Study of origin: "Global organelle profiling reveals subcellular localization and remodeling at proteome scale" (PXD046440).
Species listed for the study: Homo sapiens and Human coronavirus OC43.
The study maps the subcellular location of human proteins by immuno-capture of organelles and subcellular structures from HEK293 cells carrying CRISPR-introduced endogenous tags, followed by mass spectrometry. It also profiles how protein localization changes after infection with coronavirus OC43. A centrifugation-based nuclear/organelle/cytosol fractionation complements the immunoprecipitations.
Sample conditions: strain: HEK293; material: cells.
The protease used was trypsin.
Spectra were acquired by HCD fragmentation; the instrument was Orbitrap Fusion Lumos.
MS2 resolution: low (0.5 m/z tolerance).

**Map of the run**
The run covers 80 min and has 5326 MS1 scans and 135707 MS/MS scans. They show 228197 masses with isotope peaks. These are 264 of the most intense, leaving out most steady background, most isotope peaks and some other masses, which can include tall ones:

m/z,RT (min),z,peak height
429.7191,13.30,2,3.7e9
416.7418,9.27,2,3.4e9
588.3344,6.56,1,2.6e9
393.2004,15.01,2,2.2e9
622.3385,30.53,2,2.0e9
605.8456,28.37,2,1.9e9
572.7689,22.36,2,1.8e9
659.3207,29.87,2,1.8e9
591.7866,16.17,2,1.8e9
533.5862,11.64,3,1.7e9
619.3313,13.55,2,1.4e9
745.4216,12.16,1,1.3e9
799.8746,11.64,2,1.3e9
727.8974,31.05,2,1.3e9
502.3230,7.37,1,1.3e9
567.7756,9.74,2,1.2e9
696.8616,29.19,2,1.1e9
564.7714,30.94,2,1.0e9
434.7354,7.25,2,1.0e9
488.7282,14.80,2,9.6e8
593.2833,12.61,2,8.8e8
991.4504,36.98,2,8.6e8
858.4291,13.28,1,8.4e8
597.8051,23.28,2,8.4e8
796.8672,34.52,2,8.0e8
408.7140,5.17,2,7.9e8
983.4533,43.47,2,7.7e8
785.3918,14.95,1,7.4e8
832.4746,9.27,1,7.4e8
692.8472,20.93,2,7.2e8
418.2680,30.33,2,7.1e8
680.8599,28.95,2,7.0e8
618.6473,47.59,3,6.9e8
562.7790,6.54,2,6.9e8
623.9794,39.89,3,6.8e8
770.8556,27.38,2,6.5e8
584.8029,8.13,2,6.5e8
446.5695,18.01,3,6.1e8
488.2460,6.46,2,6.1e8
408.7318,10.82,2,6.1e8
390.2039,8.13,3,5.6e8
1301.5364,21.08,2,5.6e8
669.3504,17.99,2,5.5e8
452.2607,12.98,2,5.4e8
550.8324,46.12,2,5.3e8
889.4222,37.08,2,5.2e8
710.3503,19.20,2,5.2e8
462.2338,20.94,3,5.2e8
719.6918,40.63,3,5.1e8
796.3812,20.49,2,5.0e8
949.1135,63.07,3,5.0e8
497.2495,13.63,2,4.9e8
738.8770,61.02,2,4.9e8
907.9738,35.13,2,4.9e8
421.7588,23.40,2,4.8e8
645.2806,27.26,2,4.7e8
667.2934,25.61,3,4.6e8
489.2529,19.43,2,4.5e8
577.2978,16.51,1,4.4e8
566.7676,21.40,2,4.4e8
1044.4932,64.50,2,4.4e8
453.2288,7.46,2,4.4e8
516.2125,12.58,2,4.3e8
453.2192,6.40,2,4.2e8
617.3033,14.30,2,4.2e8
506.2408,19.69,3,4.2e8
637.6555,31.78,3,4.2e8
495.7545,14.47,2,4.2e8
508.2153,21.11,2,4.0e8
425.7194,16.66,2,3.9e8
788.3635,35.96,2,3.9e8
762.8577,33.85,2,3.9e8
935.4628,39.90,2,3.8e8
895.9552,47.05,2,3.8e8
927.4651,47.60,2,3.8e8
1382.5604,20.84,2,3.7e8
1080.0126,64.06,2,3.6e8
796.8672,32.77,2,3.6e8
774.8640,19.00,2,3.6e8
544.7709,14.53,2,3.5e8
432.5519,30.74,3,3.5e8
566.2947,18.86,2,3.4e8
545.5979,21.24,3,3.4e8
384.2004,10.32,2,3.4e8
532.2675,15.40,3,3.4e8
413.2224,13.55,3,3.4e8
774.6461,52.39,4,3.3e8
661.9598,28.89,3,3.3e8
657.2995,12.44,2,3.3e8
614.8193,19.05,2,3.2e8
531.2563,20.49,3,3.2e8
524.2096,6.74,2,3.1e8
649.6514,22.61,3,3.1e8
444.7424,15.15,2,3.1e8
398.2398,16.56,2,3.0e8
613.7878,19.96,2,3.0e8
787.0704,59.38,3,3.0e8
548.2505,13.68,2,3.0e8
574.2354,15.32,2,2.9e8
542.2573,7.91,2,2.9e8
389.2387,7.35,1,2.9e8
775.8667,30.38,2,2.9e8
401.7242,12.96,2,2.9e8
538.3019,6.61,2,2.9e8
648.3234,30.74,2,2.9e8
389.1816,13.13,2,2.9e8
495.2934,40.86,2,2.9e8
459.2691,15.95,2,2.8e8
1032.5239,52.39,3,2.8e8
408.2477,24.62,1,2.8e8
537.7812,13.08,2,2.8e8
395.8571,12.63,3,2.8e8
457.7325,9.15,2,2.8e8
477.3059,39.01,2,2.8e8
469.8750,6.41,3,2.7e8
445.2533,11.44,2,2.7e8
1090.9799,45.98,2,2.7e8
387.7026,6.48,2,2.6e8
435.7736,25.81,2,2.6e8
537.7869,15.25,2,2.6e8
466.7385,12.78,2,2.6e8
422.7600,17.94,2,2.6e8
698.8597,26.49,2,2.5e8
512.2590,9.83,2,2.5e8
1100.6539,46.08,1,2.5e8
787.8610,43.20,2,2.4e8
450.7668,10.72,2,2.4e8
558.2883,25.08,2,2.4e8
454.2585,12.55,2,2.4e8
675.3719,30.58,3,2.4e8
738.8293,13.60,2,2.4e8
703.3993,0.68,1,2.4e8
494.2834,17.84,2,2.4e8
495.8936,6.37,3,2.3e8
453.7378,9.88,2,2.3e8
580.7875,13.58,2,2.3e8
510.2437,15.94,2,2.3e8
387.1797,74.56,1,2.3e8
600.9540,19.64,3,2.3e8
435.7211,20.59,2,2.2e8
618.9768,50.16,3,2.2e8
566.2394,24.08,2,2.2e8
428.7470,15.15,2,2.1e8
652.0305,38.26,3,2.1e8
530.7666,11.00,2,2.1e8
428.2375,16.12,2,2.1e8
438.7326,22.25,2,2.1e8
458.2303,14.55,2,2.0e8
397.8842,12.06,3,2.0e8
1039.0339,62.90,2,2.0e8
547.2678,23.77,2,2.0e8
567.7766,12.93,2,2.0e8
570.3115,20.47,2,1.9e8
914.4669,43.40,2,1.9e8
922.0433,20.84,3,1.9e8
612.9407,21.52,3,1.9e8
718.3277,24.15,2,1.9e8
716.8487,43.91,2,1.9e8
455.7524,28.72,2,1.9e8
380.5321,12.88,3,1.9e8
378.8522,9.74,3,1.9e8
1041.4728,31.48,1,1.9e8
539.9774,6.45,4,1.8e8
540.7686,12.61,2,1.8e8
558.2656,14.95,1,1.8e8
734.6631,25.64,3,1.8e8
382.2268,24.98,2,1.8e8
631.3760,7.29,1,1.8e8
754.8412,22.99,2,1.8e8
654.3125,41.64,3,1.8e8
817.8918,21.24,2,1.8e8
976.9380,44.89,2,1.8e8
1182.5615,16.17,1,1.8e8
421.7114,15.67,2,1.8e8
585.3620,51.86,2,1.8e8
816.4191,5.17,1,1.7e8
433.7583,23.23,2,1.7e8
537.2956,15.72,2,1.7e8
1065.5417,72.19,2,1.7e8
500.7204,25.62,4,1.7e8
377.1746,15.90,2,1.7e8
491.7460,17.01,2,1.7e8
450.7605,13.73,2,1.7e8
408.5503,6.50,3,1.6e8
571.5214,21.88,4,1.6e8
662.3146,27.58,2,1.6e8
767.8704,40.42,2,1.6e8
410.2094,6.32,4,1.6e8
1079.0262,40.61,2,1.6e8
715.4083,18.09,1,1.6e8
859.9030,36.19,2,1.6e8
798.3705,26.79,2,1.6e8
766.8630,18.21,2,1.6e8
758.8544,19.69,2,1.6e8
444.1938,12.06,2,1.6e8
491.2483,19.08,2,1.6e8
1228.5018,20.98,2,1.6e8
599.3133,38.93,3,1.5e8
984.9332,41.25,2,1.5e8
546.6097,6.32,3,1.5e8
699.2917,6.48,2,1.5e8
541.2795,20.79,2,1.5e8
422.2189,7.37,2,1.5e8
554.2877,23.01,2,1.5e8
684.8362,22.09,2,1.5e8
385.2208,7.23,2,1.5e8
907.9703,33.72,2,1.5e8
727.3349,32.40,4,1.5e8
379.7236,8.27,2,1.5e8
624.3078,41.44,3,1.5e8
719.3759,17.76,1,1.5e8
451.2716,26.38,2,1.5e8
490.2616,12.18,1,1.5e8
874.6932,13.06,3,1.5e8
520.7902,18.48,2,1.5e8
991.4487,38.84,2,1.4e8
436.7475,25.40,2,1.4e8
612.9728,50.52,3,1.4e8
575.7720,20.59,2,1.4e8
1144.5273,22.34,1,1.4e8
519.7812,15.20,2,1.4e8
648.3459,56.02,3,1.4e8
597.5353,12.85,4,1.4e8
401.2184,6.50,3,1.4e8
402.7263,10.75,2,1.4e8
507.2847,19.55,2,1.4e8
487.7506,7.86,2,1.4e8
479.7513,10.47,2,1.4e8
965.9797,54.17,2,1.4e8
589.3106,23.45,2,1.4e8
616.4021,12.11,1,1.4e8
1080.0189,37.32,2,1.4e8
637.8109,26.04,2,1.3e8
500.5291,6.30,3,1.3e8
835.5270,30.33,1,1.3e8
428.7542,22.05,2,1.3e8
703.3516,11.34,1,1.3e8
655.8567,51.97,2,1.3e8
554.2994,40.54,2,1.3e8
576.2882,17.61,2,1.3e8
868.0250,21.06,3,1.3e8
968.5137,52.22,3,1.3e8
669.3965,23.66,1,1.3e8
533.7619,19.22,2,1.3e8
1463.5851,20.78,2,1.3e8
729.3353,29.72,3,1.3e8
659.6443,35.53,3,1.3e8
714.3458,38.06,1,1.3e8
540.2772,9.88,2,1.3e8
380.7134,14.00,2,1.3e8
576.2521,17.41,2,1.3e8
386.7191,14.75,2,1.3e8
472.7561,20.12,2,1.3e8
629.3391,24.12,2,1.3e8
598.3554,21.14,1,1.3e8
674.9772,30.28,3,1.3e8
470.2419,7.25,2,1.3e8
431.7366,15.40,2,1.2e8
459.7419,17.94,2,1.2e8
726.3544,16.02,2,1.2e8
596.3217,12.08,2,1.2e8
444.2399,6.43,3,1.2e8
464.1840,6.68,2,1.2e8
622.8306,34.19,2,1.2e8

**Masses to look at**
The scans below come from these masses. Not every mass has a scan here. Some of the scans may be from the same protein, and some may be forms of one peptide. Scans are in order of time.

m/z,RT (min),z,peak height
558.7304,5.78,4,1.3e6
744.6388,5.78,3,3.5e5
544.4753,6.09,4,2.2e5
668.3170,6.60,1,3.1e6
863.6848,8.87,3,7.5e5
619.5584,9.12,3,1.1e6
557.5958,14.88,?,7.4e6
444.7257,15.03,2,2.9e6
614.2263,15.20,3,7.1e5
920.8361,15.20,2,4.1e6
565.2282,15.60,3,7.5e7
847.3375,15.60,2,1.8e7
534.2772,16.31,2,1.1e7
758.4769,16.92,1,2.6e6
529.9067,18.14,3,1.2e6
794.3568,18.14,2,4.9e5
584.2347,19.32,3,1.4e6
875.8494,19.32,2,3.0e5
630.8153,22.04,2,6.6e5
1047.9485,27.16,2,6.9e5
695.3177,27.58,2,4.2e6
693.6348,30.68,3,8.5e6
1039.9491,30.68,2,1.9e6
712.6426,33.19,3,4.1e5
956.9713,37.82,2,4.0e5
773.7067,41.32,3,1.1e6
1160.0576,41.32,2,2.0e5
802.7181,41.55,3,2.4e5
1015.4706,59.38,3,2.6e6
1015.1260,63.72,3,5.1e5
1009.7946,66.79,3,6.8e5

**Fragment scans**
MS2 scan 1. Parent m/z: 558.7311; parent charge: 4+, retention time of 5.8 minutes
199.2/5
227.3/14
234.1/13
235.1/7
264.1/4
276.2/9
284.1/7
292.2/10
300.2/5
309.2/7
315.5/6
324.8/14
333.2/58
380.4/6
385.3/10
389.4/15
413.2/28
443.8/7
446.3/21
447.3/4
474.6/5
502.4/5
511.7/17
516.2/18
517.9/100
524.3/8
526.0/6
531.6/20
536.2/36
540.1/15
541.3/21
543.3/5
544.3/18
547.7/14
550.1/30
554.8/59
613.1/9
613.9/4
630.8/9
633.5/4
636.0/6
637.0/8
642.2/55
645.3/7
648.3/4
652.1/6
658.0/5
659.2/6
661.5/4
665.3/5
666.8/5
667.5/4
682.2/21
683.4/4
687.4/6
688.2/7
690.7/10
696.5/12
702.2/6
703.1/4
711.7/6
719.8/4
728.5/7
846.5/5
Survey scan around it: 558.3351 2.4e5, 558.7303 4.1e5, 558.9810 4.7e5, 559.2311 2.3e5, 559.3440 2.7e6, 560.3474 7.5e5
Peak identities:
  234.1 y2
  648.3 y5
  324.8 y5²⁺
  389.4 y6²⁺
  633.5 y10²⁺
  517.9 y12³⁺
  613.1 y15³⁺
  642.2 y16³⁺
  309.2 b2
  227.3 b4²⁺
  682.2 b6
  728.5 b12²⁺
  665.3 b6-NH3
  550.1 y13-H2O³⁺ or b5-NH3
Top hit: (+57.02)-NHSGNDERDEEDEERESK
Match probability: 75%
Other candidates: NH(+57.02)SGNDERDEEDEERESK (confidence 10%)
Source protein: PHD finger protein 6 (PHF6, Q8IWS0)

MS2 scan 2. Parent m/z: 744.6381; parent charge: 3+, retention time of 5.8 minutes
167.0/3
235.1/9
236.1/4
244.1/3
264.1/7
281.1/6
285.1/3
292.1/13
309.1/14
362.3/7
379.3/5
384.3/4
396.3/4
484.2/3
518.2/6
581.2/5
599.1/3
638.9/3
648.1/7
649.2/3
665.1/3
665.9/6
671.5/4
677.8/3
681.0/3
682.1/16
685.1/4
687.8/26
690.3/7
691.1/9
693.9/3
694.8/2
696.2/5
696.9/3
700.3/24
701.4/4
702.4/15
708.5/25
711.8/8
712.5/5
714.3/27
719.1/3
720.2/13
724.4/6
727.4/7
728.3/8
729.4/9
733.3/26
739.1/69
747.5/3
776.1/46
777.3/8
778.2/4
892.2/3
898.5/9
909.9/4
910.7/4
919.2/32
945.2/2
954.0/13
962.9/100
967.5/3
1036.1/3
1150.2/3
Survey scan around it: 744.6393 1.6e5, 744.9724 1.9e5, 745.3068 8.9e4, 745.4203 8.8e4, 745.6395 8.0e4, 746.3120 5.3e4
Peak identities:
  648.1 y5
  892.2 y7
  776.1 y12²⁺
  919.2 y15²⁺
  962.9 y16²⁺
  309.1 b2
  396.3 b3
  682.1 b6
  484.2 b8²⁺
  728.3 b12²⁺
  702.4 y11-H2O²⁺
  292.1 b2-NH3
  281.1 a2
  649.2 y5+i
Top hit: NH(+57.02)SGNDERDEEDEERESK
Match probability: 20%
Other candidates: (+57.02)-NHSGNDERDEEDEERESK (confidence 15%)
Source protein: PHD finger protein 6 (PHF6, Q8IWS0), if the peptide is right

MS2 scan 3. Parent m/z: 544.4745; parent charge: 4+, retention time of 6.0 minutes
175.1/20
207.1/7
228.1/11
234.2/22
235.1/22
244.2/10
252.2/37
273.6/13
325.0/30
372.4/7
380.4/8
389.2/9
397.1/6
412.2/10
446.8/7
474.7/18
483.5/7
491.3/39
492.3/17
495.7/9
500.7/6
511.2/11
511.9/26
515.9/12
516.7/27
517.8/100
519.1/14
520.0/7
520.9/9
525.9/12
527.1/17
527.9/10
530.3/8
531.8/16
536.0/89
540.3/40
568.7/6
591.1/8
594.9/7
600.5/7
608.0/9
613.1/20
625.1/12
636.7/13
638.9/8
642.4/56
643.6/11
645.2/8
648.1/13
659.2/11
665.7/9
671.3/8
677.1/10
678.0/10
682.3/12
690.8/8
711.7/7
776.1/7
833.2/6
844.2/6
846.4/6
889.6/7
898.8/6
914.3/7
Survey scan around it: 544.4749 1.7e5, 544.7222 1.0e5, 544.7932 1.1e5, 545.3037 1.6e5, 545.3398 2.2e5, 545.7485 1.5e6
Peak identities:
  234.2 y2
  519.1 y4
  325.0 y5²⁺
  389.2 y6²⁺
  511.2 y8²⁺
  474.7 y11³⁺
  517.8 y12³⁺
  833.2 y13²⁺
  613.1 y15³⁺
  252.2 b2
  625.1 b6
  642.4 b11²⁺
  677.1 b17³⁺
  608.0 b6-NH3
  568.7 b10-H2O²⁺
  690.8 b12-H2O²⁺
  648.1 y5 or b16³⁺
Top hit: NHSGNDERDEEDEERESK
Match probability: 99%
Source protein: PHD finger protein 6 (PHF6, Q8IWS0)

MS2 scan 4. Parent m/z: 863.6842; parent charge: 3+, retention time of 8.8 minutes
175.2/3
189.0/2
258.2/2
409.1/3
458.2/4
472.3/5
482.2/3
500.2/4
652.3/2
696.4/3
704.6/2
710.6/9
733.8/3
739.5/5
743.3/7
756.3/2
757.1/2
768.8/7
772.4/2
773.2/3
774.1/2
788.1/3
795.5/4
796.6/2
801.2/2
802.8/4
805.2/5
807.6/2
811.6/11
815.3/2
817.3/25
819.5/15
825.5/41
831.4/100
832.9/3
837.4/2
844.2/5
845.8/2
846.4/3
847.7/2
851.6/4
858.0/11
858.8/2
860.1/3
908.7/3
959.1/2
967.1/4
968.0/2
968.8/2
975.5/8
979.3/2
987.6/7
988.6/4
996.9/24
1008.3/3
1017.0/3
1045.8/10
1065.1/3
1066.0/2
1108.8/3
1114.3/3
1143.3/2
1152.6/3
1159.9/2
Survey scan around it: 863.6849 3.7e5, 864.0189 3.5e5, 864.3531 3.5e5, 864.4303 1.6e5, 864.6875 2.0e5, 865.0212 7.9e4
Peak identities:
  175.2 y1
  409.1 y3
  1017.0 y16²⁺
  1045.8 y17²⁺
  189.0 b2
  500.2 b5
  860.1 y14-H3PO4²⁺
  996.9 y17-H3PO4²⁺
  1065.1 y18-H3PO4²⁺
  710.6 y18-H3PO4³⁺
  482.2 b5-H2O
  831.4 p-H3PO4³⁺
  858.0 p-H2O³⁺
Top hit: STSSHGTDEMESSSYRDRS(+79.97)PHR
Match probability: 35%
Other candidates: STSSHGTDEMESSS(+79.97)YRDRSPHR (confidence 15%); STSSHGTDEMESS(+79.97)SYRDRSPHR (confidence 15%); STSSHGTDEMES(+79.97)SSYRDRSPHR (confidence 15%)
Source protein: PHD finger protein 6 (PHF6, Q8IWS0)

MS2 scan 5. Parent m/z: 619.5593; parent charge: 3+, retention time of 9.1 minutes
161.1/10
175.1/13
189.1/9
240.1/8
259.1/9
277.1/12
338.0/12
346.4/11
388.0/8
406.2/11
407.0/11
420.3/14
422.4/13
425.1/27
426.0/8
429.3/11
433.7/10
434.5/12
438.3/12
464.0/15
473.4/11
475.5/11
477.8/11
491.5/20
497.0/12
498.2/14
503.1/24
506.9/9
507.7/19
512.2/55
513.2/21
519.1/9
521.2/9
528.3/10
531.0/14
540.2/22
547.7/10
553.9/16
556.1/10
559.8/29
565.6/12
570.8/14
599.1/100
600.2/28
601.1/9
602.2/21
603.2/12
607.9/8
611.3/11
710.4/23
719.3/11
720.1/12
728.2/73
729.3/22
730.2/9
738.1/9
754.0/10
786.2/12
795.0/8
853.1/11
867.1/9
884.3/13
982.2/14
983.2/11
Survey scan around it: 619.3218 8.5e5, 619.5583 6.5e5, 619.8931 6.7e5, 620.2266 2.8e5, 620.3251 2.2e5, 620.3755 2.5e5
Peak identities:
  175.1 y1
  338.0 y2
  425.1 y3
  512.2 y4
  599.1 y5
  728.2 y6
  438.3 y7²⁺
  503.1 y8²⁺
  189.1 b2
  738.1 b7
  853.1 b8
  982.2 b9
  491.5 b9²⁺
  565.6 b10²⁺
  720.1 b7-H2O
  426.0 y3+i
  513.2 y4+i
  600.2 y5+i
  729.3 y6+i
  983.2 b9+i
Top hit: STSS(+79.97)HGTDEM(+15.99)ESSSYR
Match probability: 45%
Other candidates: STS(+79.97)SHGTDEM(+15.99)ESSSYR (confidence 40%); STSSHGT(+79.97)DEM(+15.99)ESSSYR (confidence 5%)
Source protein: PHD finger protein 6 (PHF6, Q8IWS0)

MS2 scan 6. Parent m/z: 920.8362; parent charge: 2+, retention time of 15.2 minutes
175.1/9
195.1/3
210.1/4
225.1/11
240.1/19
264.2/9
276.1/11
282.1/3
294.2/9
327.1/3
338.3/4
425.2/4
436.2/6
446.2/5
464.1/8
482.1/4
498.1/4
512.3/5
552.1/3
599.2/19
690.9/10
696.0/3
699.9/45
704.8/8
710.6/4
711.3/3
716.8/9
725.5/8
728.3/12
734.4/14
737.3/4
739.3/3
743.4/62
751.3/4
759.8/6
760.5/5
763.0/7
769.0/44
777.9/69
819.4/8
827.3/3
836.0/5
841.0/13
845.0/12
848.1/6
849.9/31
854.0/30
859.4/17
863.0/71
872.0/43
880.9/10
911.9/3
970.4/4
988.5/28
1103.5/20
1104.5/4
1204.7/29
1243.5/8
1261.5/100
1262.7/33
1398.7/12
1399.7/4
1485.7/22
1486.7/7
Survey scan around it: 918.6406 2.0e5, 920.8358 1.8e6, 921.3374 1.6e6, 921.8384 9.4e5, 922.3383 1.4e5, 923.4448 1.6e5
Peak identities:
  175.1 y1
  338.3 y2
  512.3 y4
  599.2 y5
  728.3 y6
  859.4 y7
  988.5 y8
  1103.5 y9
  1204.7 y10
  1261.5 y11
  1398.7 y12
  699.9 y12²⁺
  276.1 b3
  711.3 y6-NH3
  970.4 y8-H2O
  1243.5 y11-H2O
  690.9 y12-H2O²⁺
  734.4 y13-H3PO4²⁺
  777.9 y14-H3PO4²⁺
  482.1 b5-H3PO4
  1485.7 b14-H2O
  743.4 b14-H2O²⁺
  872.0 p-H3PO4²⁺
  911.9 p-H2O²⁺
  1104.5 y9+i
  1262.7 y11+i
  1399.7 y12+i
  1486.7 b14-H2O+i
Top hit: STSS(+79.97)HGTDEMESSSYR
Match probability: 50%
Other candidates: S(+79.97)TSSHGTDEMESSSYR (confidence 30%); STS(+79.97)SHGTDEMESSSYR (confidence 15%)
Source protein: PHD finger protein 6 (PHF6, Q8IWS0)

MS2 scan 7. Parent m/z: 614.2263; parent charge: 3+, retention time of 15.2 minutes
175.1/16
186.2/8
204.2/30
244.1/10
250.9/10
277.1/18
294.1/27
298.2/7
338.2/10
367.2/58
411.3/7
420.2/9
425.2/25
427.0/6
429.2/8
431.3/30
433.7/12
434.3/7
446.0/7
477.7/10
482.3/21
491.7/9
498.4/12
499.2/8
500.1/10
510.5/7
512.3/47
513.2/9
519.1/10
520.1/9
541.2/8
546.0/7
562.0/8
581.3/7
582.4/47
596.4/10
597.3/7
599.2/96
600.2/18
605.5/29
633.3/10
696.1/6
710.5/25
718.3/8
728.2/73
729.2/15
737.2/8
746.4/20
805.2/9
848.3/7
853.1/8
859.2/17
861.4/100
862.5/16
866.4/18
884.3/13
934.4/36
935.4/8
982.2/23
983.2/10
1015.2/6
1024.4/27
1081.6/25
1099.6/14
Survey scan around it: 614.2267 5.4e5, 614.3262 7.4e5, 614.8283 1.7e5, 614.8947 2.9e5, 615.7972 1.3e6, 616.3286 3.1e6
Peak identities:
  175.1 y1
  338.2 y2
  425.2 y3
  512.3 y4
  599.2 y5
  728.2 y6
  859.2 y7
  853.1 b8
  427.0 b8²⁺
  982.2 b9
  491.7 b9²⁺
  581.3 y5-H2O
  562.0 b5-H2O
  884.3 b9-H3PO4
  1015.2 b10-H3PO4
  513.2 y4+i
  600.2 y5+i
  729.2 y6+i
  983.2 b9+i
Top hit: S(+79.97)TSSHGTDEMESSSYR
Match probability: 35%
Other candidates: STS(+79.97)SHGTDEMESSSYR (confidence 25%); STSS(+79.97)HGTDEMESSSYR (confidence 15%); ST(+79.97)SSHGTDEMESSSYR (confidence 10%)
Source protein: PHD finger protein 6 (PHF6, Q8IWS0)

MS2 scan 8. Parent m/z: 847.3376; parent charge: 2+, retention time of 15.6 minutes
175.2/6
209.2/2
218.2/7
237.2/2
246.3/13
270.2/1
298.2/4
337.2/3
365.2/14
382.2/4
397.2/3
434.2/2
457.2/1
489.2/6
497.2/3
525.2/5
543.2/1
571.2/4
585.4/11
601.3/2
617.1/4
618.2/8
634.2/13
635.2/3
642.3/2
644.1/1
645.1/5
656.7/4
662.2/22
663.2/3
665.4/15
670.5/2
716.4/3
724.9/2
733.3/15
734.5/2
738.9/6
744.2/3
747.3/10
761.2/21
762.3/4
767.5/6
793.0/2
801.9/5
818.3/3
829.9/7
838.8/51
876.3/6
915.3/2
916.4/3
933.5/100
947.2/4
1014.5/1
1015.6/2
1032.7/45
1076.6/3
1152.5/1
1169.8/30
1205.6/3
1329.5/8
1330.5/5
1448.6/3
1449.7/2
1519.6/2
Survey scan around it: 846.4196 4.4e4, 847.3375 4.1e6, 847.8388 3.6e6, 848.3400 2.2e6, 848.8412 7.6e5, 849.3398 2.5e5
Peak identities:
  175.2 y1
  246.3 y2
  489.2 y4
  618.2 y5
  747.3 y6
  876.3 y7
  933.5 y8
  1032.7 y9
  1169.8 y10
  585.4 y10²⁺
  1329.5 y11
  665.4 y11²⁺
  738.9 y12²⁺
  767.5 y13²⁺
  218.2 b2
  365.2 b3
  525.2 b4
  662.2 b5
  761.2 b6
  818.3 b7
  947.2 b8
  1076.6 b9
  1205.6 b10
  1448.6 b12
  1519.6 b13
  916.4 y8-NH3
  1014.5 y9-H2O
  337.2 a3
  497.2 a4
  634.2 a5
  733.3 a6
  838.8 p-H2O²⁺
  663.2 b5+i
  762.3 b6+i
  1330.5 y11+i
  1449.7 b12+i
Top hit: C(+57.02)GFC(+57.02)HVGEEENEAR
Match probability: 99%
Source protein: PHD finger protein 6 (PHF6, Q8IWS0)

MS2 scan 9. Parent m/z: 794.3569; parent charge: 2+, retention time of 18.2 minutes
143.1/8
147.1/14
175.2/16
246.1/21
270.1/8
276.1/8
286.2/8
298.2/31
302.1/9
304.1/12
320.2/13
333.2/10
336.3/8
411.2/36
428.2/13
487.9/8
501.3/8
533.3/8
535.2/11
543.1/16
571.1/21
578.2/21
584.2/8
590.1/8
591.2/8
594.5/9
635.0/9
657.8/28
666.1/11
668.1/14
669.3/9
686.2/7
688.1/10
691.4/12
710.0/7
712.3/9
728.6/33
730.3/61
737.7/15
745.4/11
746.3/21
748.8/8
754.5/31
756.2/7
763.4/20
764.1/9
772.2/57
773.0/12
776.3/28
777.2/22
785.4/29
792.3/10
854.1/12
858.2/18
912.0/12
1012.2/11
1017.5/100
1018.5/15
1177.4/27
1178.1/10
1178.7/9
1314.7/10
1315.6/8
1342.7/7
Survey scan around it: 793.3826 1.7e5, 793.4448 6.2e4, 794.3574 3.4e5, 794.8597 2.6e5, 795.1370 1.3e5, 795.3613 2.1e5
Peak identities:
  147.1 y1
  246.1 y2
  578.2 y5
  691.4 y6
  792.3 y7
  1017.5 y10
  1177.4 y11
  1314.7 y12
  657.8 y12²⁺
  737.7 y13²⁺
  411.2 b3
  571.1 b4
  668.1 b5
  543.1 a4
  785.4 p-H2O²⁺
  1018.5 y10+i
  1315.6 y12+i
Top hit: LC(+57.02)HC(+57.02)PGATIGC(+57.02)DVK
Match probability: 99%
Source protein: PHD finger protein 6 (PHF6, Q8IWS0)

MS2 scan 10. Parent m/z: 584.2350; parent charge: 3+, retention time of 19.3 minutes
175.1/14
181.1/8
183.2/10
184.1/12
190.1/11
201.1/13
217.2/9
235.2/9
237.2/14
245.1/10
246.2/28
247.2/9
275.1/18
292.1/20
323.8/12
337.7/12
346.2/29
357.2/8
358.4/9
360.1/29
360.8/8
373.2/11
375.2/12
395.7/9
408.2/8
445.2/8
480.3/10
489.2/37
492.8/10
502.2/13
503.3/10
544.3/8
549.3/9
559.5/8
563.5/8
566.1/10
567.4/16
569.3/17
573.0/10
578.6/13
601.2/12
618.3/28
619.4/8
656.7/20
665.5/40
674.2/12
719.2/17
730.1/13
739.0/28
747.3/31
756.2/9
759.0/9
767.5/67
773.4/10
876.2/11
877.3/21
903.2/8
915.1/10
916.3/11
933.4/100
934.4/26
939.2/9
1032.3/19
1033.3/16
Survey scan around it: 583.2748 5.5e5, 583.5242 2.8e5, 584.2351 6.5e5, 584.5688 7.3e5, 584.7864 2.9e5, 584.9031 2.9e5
Compared with scan 8, the neutral mass is about 57.02 Da heavier. Shared peaks include scan 8's y4, y5, y6, y8, y9, y11²⁺, y12²⁺ and y13²⁺. Moved by the same mass: that scan's b2 to 275.1, b5 to 719.2.
Peak identities:
  175.1 y1
  246.2 y2
  375.2 y3
  489.2 y4
  245.1 y4²⁺
  618.3 y5
  747.3 y6
  933.4 y8
  1032.3 y9
  665.5 y11²⁺
  739.0 y12²⁺
  767.5 y13²⁺
  275.1 b2
  719.2 b5
  360.1 b5²⁺
  567.4 b9²⁺
  357.2 y3-H2O
  601.2 y5-NH3
  190.1 a1
  619.4 y5+i
  934.4 y8+i
  1033.3 y9+i
Top hit: (+57.02)-C(+57.02)GFC(+57.02)HVGEEENEAR
Match probability: 90%
Source protein: PHD finger protein 6 (PHF6, Q8IWS0)

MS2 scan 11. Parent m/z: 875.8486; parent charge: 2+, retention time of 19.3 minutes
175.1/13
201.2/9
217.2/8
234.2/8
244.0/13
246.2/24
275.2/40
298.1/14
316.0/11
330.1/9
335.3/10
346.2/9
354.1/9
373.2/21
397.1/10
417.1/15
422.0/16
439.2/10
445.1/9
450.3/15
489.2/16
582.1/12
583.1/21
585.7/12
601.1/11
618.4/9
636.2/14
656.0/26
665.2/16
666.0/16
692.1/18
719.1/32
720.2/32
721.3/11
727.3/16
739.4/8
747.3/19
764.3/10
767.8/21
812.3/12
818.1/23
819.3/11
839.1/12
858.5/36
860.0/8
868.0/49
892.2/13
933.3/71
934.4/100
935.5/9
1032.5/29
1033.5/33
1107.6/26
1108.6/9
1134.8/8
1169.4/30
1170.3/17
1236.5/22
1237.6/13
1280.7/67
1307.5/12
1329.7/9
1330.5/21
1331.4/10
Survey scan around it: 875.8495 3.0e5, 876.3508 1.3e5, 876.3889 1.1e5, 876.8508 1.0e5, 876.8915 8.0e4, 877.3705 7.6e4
Same neutral mass as scan 10, at another charge and at about the same time. The peaks in common include that scan's y1, y2, y4, y5, y6, y8, y9 and y11²⁺.
Peak identities:
  175.1 y1
  246.2 y2
  489.2 y4
  618.4 y5
  747.3 y6
  933.3 y8
  1032.5 y9
  1169.4 y10
  1329.7 y11
  665.2 y11²⁺
  275.2 b2
  422.0 b3
  582.1 b4
  719.1 b5
  818.1 b6
  601.1 y5-NH3
  1170.3 y10+i
Top hit: (+57.02)-C(+57.02)GFC(+57.02)HVGEEENEAR
Match probability: 90%
Source protein: PHD finger protein 6 (PHF6, Q8IWS0)

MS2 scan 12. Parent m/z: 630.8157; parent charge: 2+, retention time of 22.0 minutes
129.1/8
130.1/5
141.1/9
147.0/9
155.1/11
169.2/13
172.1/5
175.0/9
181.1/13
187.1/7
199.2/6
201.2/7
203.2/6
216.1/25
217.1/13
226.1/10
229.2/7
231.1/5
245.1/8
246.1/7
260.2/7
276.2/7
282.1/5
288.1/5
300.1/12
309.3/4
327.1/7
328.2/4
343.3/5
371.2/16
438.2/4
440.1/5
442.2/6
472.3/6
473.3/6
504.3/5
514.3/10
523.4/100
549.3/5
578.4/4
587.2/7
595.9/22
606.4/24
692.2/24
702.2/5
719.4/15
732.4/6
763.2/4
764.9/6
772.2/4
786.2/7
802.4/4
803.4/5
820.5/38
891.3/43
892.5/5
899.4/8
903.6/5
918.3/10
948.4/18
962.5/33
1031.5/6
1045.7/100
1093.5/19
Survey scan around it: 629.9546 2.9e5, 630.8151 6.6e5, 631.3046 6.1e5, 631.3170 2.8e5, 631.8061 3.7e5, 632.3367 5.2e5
Peak identities:
  147.0 y1
  260.2 y2
  549.3 y4
  606.4 y5
  719.4 y6
  820.5 y7
  891.3 y8
  948.4 y9
  1045.7 y10
  523.4 y10²⁺
  216.1 b2
  129.1 y1-H2O
  371.2 y3-H2O
  802.4 y7-H2O
  803.4 y7-NH3
  199.2 b2-NH3
  514.3 y10-H2O²⁺ or a6
Top hit: SQPGATIGC(+57.02)EIK
Match probability: 99%
Source protein: PHD finger protein 6 (PHF6, Q8IWS0)

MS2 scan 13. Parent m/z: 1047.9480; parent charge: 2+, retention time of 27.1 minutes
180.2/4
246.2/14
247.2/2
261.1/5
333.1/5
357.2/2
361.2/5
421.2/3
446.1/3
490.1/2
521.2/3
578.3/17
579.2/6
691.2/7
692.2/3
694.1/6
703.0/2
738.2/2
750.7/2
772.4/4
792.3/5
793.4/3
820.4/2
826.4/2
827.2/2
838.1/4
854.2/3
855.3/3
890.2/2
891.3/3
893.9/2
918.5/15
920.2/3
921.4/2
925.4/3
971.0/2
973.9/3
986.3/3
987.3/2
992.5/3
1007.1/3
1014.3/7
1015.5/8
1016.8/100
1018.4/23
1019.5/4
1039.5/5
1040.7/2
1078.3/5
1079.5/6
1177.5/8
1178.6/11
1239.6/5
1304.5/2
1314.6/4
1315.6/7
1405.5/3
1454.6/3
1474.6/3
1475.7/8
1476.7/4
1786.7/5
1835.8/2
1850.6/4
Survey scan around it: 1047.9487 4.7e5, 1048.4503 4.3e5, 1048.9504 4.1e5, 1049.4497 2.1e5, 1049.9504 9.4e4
Against scan 9, the neutral mass is about 507.18 Da heavier. The peaks in common include scan 9's y2, y5, y6, y7, y11 and y12. Shifted by that mass: scan 9's b3 to 918.5 (b7 here), b4 to 1078.3 (b8 here).
Peak identities:
  246.2 y2
  361.2 y3
  521.2 y4
  578.3 y5
  691.2 y6
  792.3 y7
  1177.5 y11
  1314.6 y12
  1474.6 y13
  838.1 y15²⁺
  261.1 b2
  421.2 b3
  918.5 b7
  1078.3 b8
  490.1 b4-H2O
  890.2 a7
  579.2 y5+i
  692.2 y6+i
  793.4 y7+i
Top hit: LM(+15.99)C(+57.02)SLC(+57.02)HC(+57.02)PGATIGC(+57.02)DVK
Match probability: 99%
Source protein: PHD finger protein 6 (PHF6, Q8IWS0)

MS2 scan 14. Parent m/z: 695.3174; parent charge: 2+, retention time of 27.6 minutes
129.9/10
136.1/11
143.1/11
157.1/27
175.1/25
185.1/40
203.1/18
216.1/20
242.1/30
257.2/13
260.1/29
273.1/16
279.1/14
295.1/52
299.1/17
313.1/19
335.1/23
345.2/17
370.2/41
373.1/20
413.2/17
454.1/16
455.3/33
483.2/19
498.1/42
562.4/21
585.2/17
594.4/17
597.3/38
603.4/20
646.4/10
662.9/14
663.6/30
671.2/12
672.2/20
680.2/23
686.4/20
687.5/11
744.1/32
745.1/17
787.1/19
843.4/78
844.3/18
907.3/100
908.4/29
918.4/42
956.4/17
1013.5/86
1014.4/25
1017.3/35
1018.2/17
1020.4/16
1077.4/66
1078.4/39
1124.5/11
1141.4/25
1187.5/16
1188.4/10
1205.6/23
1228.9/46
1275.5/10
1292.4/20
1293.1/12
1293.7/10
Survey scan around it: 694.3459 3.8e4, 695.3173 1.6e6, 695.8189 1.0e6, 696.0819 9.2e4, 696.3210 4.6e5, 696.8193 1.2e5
Peak identities:
  175.1 y1
  335.1 y2
  498.1 y3
  597.3 y4
  744.1 y5
  907.3 y6
  454.1 y6²⁺
  1020.4 y7
  1077.4 y8
  1205.6 y9
  603.4 y9²⁺
  1292.4 y10
  185.1 b2
  313.1 b3
  370.2 b4
  483.2 b5
  646.4 b6
  1275.5 y10-NH3
  295.1 b3-H2O
  157.1 a2 or y1-H2O
  686.4 p-H2O²⁺
  136.1 imm. Y
  745.1 y5+i
  908.4 y6+i
  1078.4 y8+i
Top hit: PSQGIYM(+15.99)VYC(+57.02)R
Match probability: 99%
Source protein: PHD finger protein 6 (PHF6, Q8IWS0)

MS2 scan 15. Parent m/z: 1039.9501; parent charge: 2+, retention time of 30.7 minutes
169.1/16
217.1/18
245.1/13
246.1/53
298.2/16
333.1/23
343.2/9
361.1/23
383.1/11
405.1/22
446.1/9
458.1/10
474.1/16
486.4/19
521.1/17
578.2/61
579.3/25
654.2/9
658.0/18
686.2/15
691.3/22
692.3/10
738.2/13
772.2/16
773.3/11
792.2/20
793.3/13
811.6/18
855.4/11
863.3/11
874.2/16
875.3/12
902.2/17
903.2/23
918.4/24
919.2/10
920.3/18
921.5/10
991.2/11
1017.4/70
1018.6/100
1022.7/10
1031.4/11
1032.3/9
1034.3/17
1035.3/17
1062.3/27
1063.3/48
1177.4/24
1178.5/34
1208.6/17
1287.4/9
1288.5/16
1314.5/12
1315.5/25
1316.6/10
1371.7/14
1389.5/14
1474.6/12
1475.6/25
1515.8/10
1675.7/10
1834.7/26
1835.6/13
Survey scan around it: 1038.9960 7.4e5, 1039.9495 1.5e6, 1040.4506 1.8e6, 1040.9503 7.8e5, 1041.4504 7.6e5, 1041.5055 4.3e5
Compared with scan 13, the neutral mass is about 16.00 Da lighter. Shared peaks include that scan's y3, y4, y5, y6, y7, y11, y12 and y13. Moved by the same mass: scan 13's b2 to 245.1, b3 to 405.1, b7 to 902.2, b8 to 1062.3.
Peak identities:
  246.1 y2
  361.1 y3
  521.1 y4
  578.2 y5
  691.3 y6
  792.2 y7
  863.3 y8
  920.3 y9
  1017.4 y10
  1177.4 y11
  1314.5 y12
  658.0 y12²⁺
  1474.6 y13
  738.2 y13²⁺
  1834.7 y16
  245.1 b2
  405.1 b3
  902.2 b7
  1062.3 b8
  1287.4 b11
  343.2 y3-H2O
  474.1 b4-H2O
  217.1 a2
  1034.3 a8
  579.3 y5+i
  692.3 y6+i
  1835.6 y16+i
Top hit: LMC(+57.02)SLC(+57.02)HC(+57.02)PGATIGC(+57.02)DVK
Match probability: 99%
Source protein: PHD finger protein 6 (PHF6, Q8IWS0)

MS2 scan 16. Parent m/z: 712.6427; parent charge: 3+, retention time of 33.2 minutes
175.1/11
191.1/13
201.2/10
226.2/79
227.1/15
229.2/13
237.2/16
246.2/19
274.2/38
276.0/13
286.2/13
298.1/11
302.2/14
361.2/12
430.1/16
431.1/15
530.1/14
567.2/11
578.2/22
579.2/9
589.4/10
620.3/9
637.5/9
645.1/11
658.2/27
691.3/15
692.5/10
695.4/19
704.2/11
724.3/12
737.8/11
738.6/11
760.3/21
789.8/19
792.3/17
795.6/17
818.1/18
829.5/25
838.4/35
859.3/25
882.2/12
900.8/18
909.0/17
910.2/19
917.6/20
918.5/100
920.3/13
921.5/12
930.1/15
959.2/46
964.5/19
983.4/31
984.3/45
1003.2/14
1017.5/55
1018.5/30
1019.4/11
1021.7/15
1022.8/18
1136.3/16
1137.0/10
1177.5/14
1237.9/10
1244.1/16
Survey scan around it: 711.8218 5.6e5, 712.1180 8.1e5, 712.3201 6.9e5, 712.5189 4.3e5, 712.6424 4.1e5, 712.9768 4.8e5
Compared with scan 15, this peptide measures about 57.02 Da heavier. The peaks in common include that scan's y5, y6, y7, y9, y10, y11, y12²⁺ and y13²⁺. Shifted by that mass: that scan's b2 to 302.2, b7 to 959.2.
Peak identities:
  246.2 y2
  361.2 y3
  578.2 y5
  691.3 y6
  792.3 y7
  920.3 y9
  1017.5 y10
  1177.5 y11
  589.4 y11²⁺
  658.2 y12²⁺
  737.8 y13²⁺
  530.1 y14³⁺
  983.4 y17²⁺
  302.2 b2
  959.2 b7
  637.5 b10²⁺
  229.2 y2-NH3
  274.2 a2
  579.2 y5+i
  1018.5 y10+i
Top hit: (+57.02)-LMC(+57.02)SLC(+57.02)HC(+57.02)PGATIGC(+57.02)DVK
Match probability: 80%
Source protein: PHD finger protein 6 (PHF6, Q8IWS0), if the peptide is right

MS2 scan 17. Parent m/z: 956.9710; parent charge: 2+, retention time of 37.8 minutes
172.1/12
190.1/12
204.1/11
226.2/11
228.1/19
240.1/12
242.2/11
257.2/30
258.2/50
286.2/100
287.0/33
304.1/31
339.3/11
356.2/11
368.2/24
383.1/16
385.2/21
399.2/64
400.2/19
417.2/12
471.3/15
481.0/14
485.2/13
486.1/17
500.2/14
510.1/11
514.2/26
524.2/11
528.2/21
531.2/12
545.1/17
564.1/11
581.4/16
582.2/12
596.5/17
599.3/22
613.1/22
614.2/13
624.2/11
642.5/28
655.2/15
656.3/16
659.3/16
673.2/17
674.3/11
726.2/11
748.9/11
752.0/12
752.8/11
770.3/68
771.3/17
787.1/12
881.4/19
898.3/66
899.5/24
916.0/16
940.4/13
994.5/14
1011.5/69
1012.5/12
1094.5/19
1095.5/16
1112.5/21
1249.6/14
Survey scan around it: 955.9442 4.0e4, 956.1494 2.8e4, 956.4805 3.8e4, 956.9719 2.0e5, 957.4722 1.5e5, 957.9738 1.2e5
Peak identities:
  190.1 y2
  304.1 y3
  417.2 y4
  545.1 y5
  673.2 y6
  286.2 b2
  399.2 b3
  514.2 b4
  642.5 b5
  770.3 b6
  898.3 b7
  1011.5 b8
  1112.5 b9
  172.1 y2-H2O
  528.2 y5-NH3
  655.2 y6-H2O
  656.3 y6-NH3
  624.2 b5-H2O
  881.4 b7-NH3
  994.5 b8-NH3
  1094.5 b9-H2O
  258.2 a2
  486.1 a4
  400.2 b3+i
  771.3 b6+i
  899.5 b7+i
  1012.5 b8+i
Top hit: (+57.02)-VEIDQQQLTQQQLNGN
Match probability: 75%
Source protein: PHD finger protein 6 (PHF6, Q8IWS0), if the peptide is right

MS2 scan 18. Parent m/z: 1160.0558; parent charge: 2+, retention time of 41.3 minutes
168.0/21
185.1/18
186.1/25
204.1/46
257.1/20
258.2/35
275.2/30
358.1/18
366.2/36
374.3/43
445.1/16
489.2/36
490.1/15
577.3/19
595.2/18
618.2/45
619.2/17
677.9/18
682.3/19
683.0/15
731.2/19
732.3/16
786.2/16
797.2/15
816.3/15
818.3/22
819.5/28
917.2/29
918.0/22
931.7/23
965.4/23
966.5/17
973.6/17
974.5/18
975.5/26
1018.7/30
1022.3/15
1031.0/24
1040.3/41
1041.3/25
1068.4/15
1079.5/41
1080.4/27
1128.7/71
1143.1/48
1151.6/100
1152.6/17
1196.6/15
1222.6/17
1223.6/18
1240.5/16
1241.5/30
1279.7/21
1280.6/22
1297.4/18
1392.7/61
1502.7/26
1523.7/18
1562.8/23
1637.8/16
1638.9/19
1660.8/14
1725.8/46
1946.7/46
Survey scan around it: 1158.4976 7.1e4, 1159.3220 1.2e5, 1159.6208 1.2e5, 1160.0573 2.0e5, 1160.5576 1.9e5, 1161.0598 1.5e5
Peak identities:
  275.2 y2
  374.3 y3
  489.2 y4
  618.2 y5
  731.2 y6
  818.3 y7
  965.4 y8
  1079.5 y10
  1279.7 y12
  1637.8 y15
  819.5 y15²⁺
  931.7 y17²⁺
  1018.7 y19²⁺
  1068.4 y20²⁺
  185.1 b2
  595.2 b6
  682.3 b7
  797.2 b8
  1040.3 b10
  1240.5 b12
  1297.4 b13
  677.9 b14²⁺
  973.6 b19²⁺
  257.1 y2-H2O
  168.0 b2-NH3
  577.3 b6-H2O
  1223.6 b12-NH3
  1280.6 b13-NH3
  1022.3 b10-H2O or y9
  490.1 y4+i
  619.2 y5+i
  966.5 y8+i
  1041.3 b10+i
  1080.4 y10+i
  1638.9 y15+i
Top hit: ALVSSHSDNESLGGFSIEDVQK
Match probability: 99%
Source protein: PHD finger protein 6 (PHF6, Q8IWS0)

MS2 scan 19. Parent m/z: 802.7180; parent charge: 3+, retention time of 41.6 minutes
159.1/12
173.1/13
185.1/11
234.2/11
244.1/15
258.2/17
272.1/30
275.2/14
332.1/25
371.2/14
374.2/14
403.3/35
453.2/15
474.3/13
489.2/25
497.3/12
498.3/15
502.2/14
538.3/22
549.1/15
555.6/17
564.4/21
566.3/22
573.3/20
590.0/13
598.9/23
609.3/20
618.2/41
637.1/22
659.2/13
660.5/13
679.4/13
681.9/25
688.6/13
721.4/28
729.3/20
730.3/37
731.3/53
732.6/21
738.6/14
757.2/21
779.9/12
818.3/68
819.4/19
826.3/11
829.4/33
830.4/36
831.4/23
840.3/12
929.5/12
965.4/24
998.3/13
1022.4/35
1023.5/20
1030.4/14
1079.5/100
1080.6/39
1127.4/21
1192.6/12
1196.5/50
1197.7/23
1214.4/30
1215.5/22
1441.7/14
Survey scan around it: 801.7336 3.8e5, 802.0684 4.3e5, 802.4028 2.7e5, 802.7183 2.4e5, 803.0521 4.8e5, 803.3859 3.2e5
Against scan 18, this peptide measures about 87.04 Da heavier. Recurring here: scan 18's y2, y3, y4, y5, y6, y7, y8 and y10. Shifted by that mass, divided by the ion's charge: scan 18's b2 to 272.1 (b3 here), b10 to 1127.4 (b11 here), b14²⁺ to 721.4 (b15²⁺ here).
Peak identities:
  275.2 y2
  374.2 y3
  489.2 y4
  618.2 y5
  731.3 y6
  818.3 y7
  965.4 y8
  1022.4 y9
  1079.5 y10
  1192.6 y11
  679.4 y19³⁺
  159.1 b2
  272.1 b3
  371.2 b4
  998.3 b10
  1127.4 b11
  564.4 b11²⁺
  1214.4 b12
  1441.7 b15
  721.4 b15²⁺
  829.4 b17-H2O²⁺
  244.1 a3
  1023.5 y9+i
  1080.6 y10+i
  1215.5 b12+i
Top hit: SALVSSHSDNESLGGFSIEDVQK
Match probability: 99%
Source protein: PHD finger protein 6 (PHF6, Q8IWS0)

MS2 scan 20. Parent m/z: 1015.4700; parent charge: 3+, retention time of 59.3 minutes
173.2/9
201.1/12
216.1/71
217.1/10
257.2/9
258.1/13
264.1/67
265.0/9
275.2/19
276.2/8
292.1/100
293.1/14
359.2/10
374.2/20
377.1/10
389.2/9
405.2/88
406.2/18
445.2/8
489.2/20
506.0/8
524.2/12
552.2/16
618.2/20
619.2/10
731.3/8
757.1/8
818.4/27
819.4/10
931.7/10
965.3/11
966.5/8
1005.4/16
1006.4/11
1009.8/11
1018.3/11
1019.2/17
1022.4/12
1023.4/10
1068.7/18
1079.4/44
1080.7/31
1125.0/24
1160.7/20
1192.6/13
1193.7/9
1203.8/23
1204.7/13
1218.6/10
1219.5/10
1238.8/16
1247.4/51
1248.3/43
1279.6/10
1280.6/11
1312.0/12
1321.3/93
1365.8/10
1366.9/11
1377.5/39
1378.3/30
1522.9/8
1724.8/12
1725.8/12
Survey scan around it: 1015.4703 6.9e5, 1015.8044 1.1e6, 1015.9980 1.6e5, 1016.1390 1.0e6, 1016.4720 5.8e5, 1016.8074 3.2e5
Against scan 19, this peptide measures about 638.26 Da heavier. Recurring here: that scan's y3, y4, y5, y6, y7, y9, y10 and y11.
Peak identities:
  275.2 y2
  374.2 y3
  489.2 y4
  618.2 y5
  731.3 y6
  818.4 y7
  1022.4 y9
  1079.4 y10
  1192.6 y11
  1279.6 y12
  1724.8 y16
  931.7 y17²⁺
  1018.3 y19²⁺
  1125.0 y21²⁺
  1203.8 y23²⁺
  1247.4 y24²⁺
  1377.5 y26²⁺
  292.1 b2
  405.2 b3
  552.2 b4
  257.2 y2-H2O
  258.1 y2-NH3
  1005.4 y9-NH3
  264.1 a2
  377.1 a3
  406.2 b3+i
  619.2 y5+i
  1006.4 y9-NH3+i
  1193.7 y11+i
  1725.8 y16+i
Top hit: C(+57.02)MLFSSALVSSHSDNESLGGFSIEDVQK
Match probability: 99%
Source protein: PHD finger protein 6 (PHF6, Q8IWS0)

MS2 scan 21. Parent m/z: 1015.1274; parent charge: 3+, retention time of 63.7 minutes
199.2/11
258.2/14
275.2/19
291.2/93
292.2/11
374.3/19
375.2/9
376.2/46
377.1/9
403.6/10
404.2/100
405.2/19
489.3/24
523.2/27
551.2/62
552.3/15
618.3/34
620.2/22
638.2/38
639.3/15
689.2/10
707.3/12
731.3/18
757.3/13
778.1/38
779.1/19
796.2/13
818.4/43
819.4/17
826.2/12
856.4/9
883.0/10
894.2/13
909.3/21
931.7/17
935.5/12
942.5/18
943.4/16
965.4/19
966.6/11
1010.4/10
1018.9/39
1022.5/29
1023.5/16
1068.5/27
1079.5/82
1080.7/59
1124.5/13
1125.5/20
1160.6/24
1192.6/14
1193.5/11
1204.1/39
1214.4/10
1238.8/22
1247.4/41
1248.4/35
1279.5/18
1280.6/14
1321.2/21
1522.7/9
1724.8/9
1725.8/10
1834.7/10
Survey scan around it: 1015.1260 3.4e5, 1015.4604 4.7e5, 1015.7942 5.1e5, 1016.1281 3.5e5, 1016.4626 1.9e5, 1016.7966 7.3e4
Against scan 20, the neutral mass is about 1.03 Da lighter. Recurring here: scan 20's y7, y9, y10, y11, y12, y16, y17²⁺ and y24²⁺.
Peak identities:
  275.2 y2
  374.3 y3
  489.3 y4
  618.3 y5
  731.3 y6
  818.4 y7
  965.4 y8
  1022.5 y9
  1079.5 y10
  1192.6 y11
  1279.5 y12
  1522.7 y14
  1724.8 y16
  931.7 y17²⁺
  1018.9 y19²⁺
  1068.5 y20²⁺
  1124.5 y21²⁺
  1247.4 y24²⁺
  291.2 b2
  404.2 b3
  551.2 b4
  638.2 b5
  796.2 b7
  909.3 b8
  883.0 b16²⁺
  258.2 y2-NH3
  620.2 b5-H2O
  707.3 b6-H2O
  1834.7 b17-NH3
  376.2 a3
  523.2 a4
  405.2 b3+i
  552.3 b4+i
  639.3 b5+i
  1023.5 y9+i
  1193.5 y11+i
  1280.6 y12+i
  1725.8 y16+i
Top hit: C(+39.99)M(+15.99)LFSSALVSSHSDNESLGGFSIEDVQK
Match probability: 90%
Source protein: PHD finger protein 6 (PHF6, Q8IWS0)

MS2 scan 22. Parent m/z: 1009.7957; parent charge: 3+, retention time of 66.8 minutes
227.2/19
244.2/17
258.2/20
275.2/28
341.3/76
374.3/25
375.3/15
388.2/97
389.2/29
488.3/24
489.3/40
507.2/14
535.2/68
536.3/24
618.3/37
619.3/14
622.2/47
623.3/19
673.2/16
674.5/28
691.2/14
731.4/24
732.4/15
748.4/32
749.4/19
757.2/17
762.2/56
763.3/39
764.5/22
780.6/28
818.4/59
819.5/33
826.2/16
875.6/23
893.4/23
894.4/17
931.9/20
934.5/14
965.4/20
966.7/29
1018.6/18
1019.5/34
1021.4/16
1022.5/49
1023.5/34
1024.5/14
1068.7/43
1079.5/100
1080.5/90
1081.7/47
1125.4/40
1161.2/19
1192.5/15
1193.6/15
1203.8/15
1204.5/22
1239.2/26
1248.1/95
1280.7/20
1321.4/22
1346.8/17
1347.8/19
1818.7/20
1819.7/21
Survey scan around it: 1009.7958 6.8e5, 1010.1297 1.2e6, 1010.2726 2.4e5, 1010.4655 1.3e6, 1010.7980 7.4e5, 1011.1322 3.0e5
Relative to scan 21, this peptide measures about 16.00 Da lighter. Shared peaks include scan 21's y5, y6, y7, y8, y9, y11, y17²⁺ and y19²⁺. Moved by the same mass: scan 21's b3 to 388.2, b4 to 535.2, b5 to 622.2, b8 to 893.4.
Peak identities:
  275.2 y2
  374.3 y3
  489.3 y4
  618.3 y5
  731.4 y6
  818.4 y7
  965.4 y8
  1022.5 y9
  1192.5 y11
  762.2 y14²⁺
  931.9 y17²⁺
  1018.6 y19²⁺
  1203.8 y23²⁺
  388.2 b3
  535.2 b4
  622.2 b5
  893.4 b8
  258.2 y2-NH3
  691.2 b6-H2O
  507.2 a4
  1079.5 y10 or b10
  389.2 b3+i
  536.3 b4+i
  619.3 y5+i
  623.3 b5+i
  732.4 y6+i
  1023.5 y9+i
Top hit: C(+39.99)MLFSSALVSSHSDNESLGGFSIEDVQK
Match probability: 70%
Source protein: PHD finger protein 6 (PHF6, Q8IWS0), if the peptide is right

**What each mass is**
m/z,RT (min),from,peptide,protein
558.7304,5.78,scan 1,(+57.02)-NHSGNDERDEEDEERESK (site uncertain),PHF6
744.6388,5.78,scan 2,NH(+57.02)SGNDERDEEDEERESK (only a guess),"PHF6, if the peptide is right"
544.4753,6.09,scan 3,NHSGNDERDEEDEERESK,PHF6
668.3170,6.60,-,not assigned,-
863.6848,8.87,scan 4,STSSHGTDEMESSSYRDRS(+79.97)PHR (site uncertain),PHF6
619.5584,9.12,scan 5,STSS(+79.97)HGTDEM(+15.99)ESSSYR (site uncertain),PHF6
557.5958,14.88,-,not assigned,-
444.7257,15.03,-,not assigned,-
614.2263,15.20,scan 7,S(+79.97)TSSHGTDEMESSSYR (site uncertain),PHF6
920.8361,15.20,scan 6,STSS(+79.97)HGTDEMESSSYR (site uncertain),PHF6
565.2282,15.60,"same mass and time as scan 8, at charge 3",C(+57.02)GFC(+57.02)HVGEEENEAR,PHF6
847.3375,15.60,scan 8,C(+57.02)GFC(+57.02)HVGEEENEAR,PHF6
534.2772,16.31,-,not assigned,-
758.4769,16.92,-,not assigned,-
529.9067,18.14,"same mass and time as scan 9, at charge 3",LC(+57.02)HC(+57.02)PGATIGC(+57.02)DVK,PHF6
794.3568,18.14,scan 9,LC(+57.02)HC(+57.02)PGATIGC(+57.02)DVK,PHF6
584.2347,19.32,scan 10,(+57.02)-C(+57.02)GFC(+57.02)HVGEEENEAR,PHF6
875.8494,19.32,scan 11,(+57.02)-C(+57.02)GFC(+57.02)HVGEEENEAR,PHF6
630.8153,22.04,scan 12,SQPGATIGC(+57.02)EIK,PHF6
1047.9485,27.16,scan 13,LM(+15.99)C(+57.02)SLC(+57.02)HC(+57.02)PGATIGC(+57.02)DVK,PHF6
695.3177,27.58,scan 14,PSQGIYM(+15.99)VYC(+57.02)R,PHF6
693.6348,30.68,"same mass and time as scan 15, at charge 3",LMC(+57.02)SLC(+57.02)HC(+57.02)PGATIGC(+57.02)DVK,PHF6
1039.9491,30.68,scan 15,LMC(+57.02)SLC(+57.02)HC(+57.02)PGATIGC(+57.02)DVK,PHF6
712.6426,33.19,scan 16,(+57.02)-LMC(+57.02)SLC(+57.02)HC(+57.02)PGATIGC(+57.02)DVK (uncertain),"PHF6, if the peptide is right"
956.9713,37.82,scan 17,(+57.02)-VEIDQQQLTQQQLNGN (uncertain),"PHF6, if the peptide is right"
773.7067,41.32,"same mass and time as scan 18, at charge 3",ALVSSHSDNESLGGFSIEDVQK,PHF6
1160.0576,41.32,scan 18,ALVSSHSDNESLGGFSIEDVQK,PHF6
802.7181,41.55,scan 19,SALVSSHSDNESLGGFSIEDVQK,PHF6
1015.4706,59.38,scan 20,C(+57.02)MLFSSALVSSHSDNESLGGFSIEDVQK,PHF6
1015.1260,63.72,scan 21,C(+39.99)M(+15.99)LFSSALVSSHSDNESLGGFSIEDVQK,PHF6
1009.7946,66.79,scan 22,C(+39.99)MLFSSALVSSHSDNESLGGFSIEDVQK (uncertain),"PHF6, if the peptide is right"

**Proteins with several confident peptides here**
- Scans 1, 3, 4, 5, 6, 7, 8, 9, 10, 11, 12, 13, 14, 15, 18, 19, 20 and 21: 11 peptides of PHD finger protein 6 (PHF6, Q8IWS0). These scans cover residues 45-72, 80-97, 119-129, 181-202, 212-225, 284-295 and 328-345 of its 365 residues. Scans 2, 16, 17 and 22 may belong here too.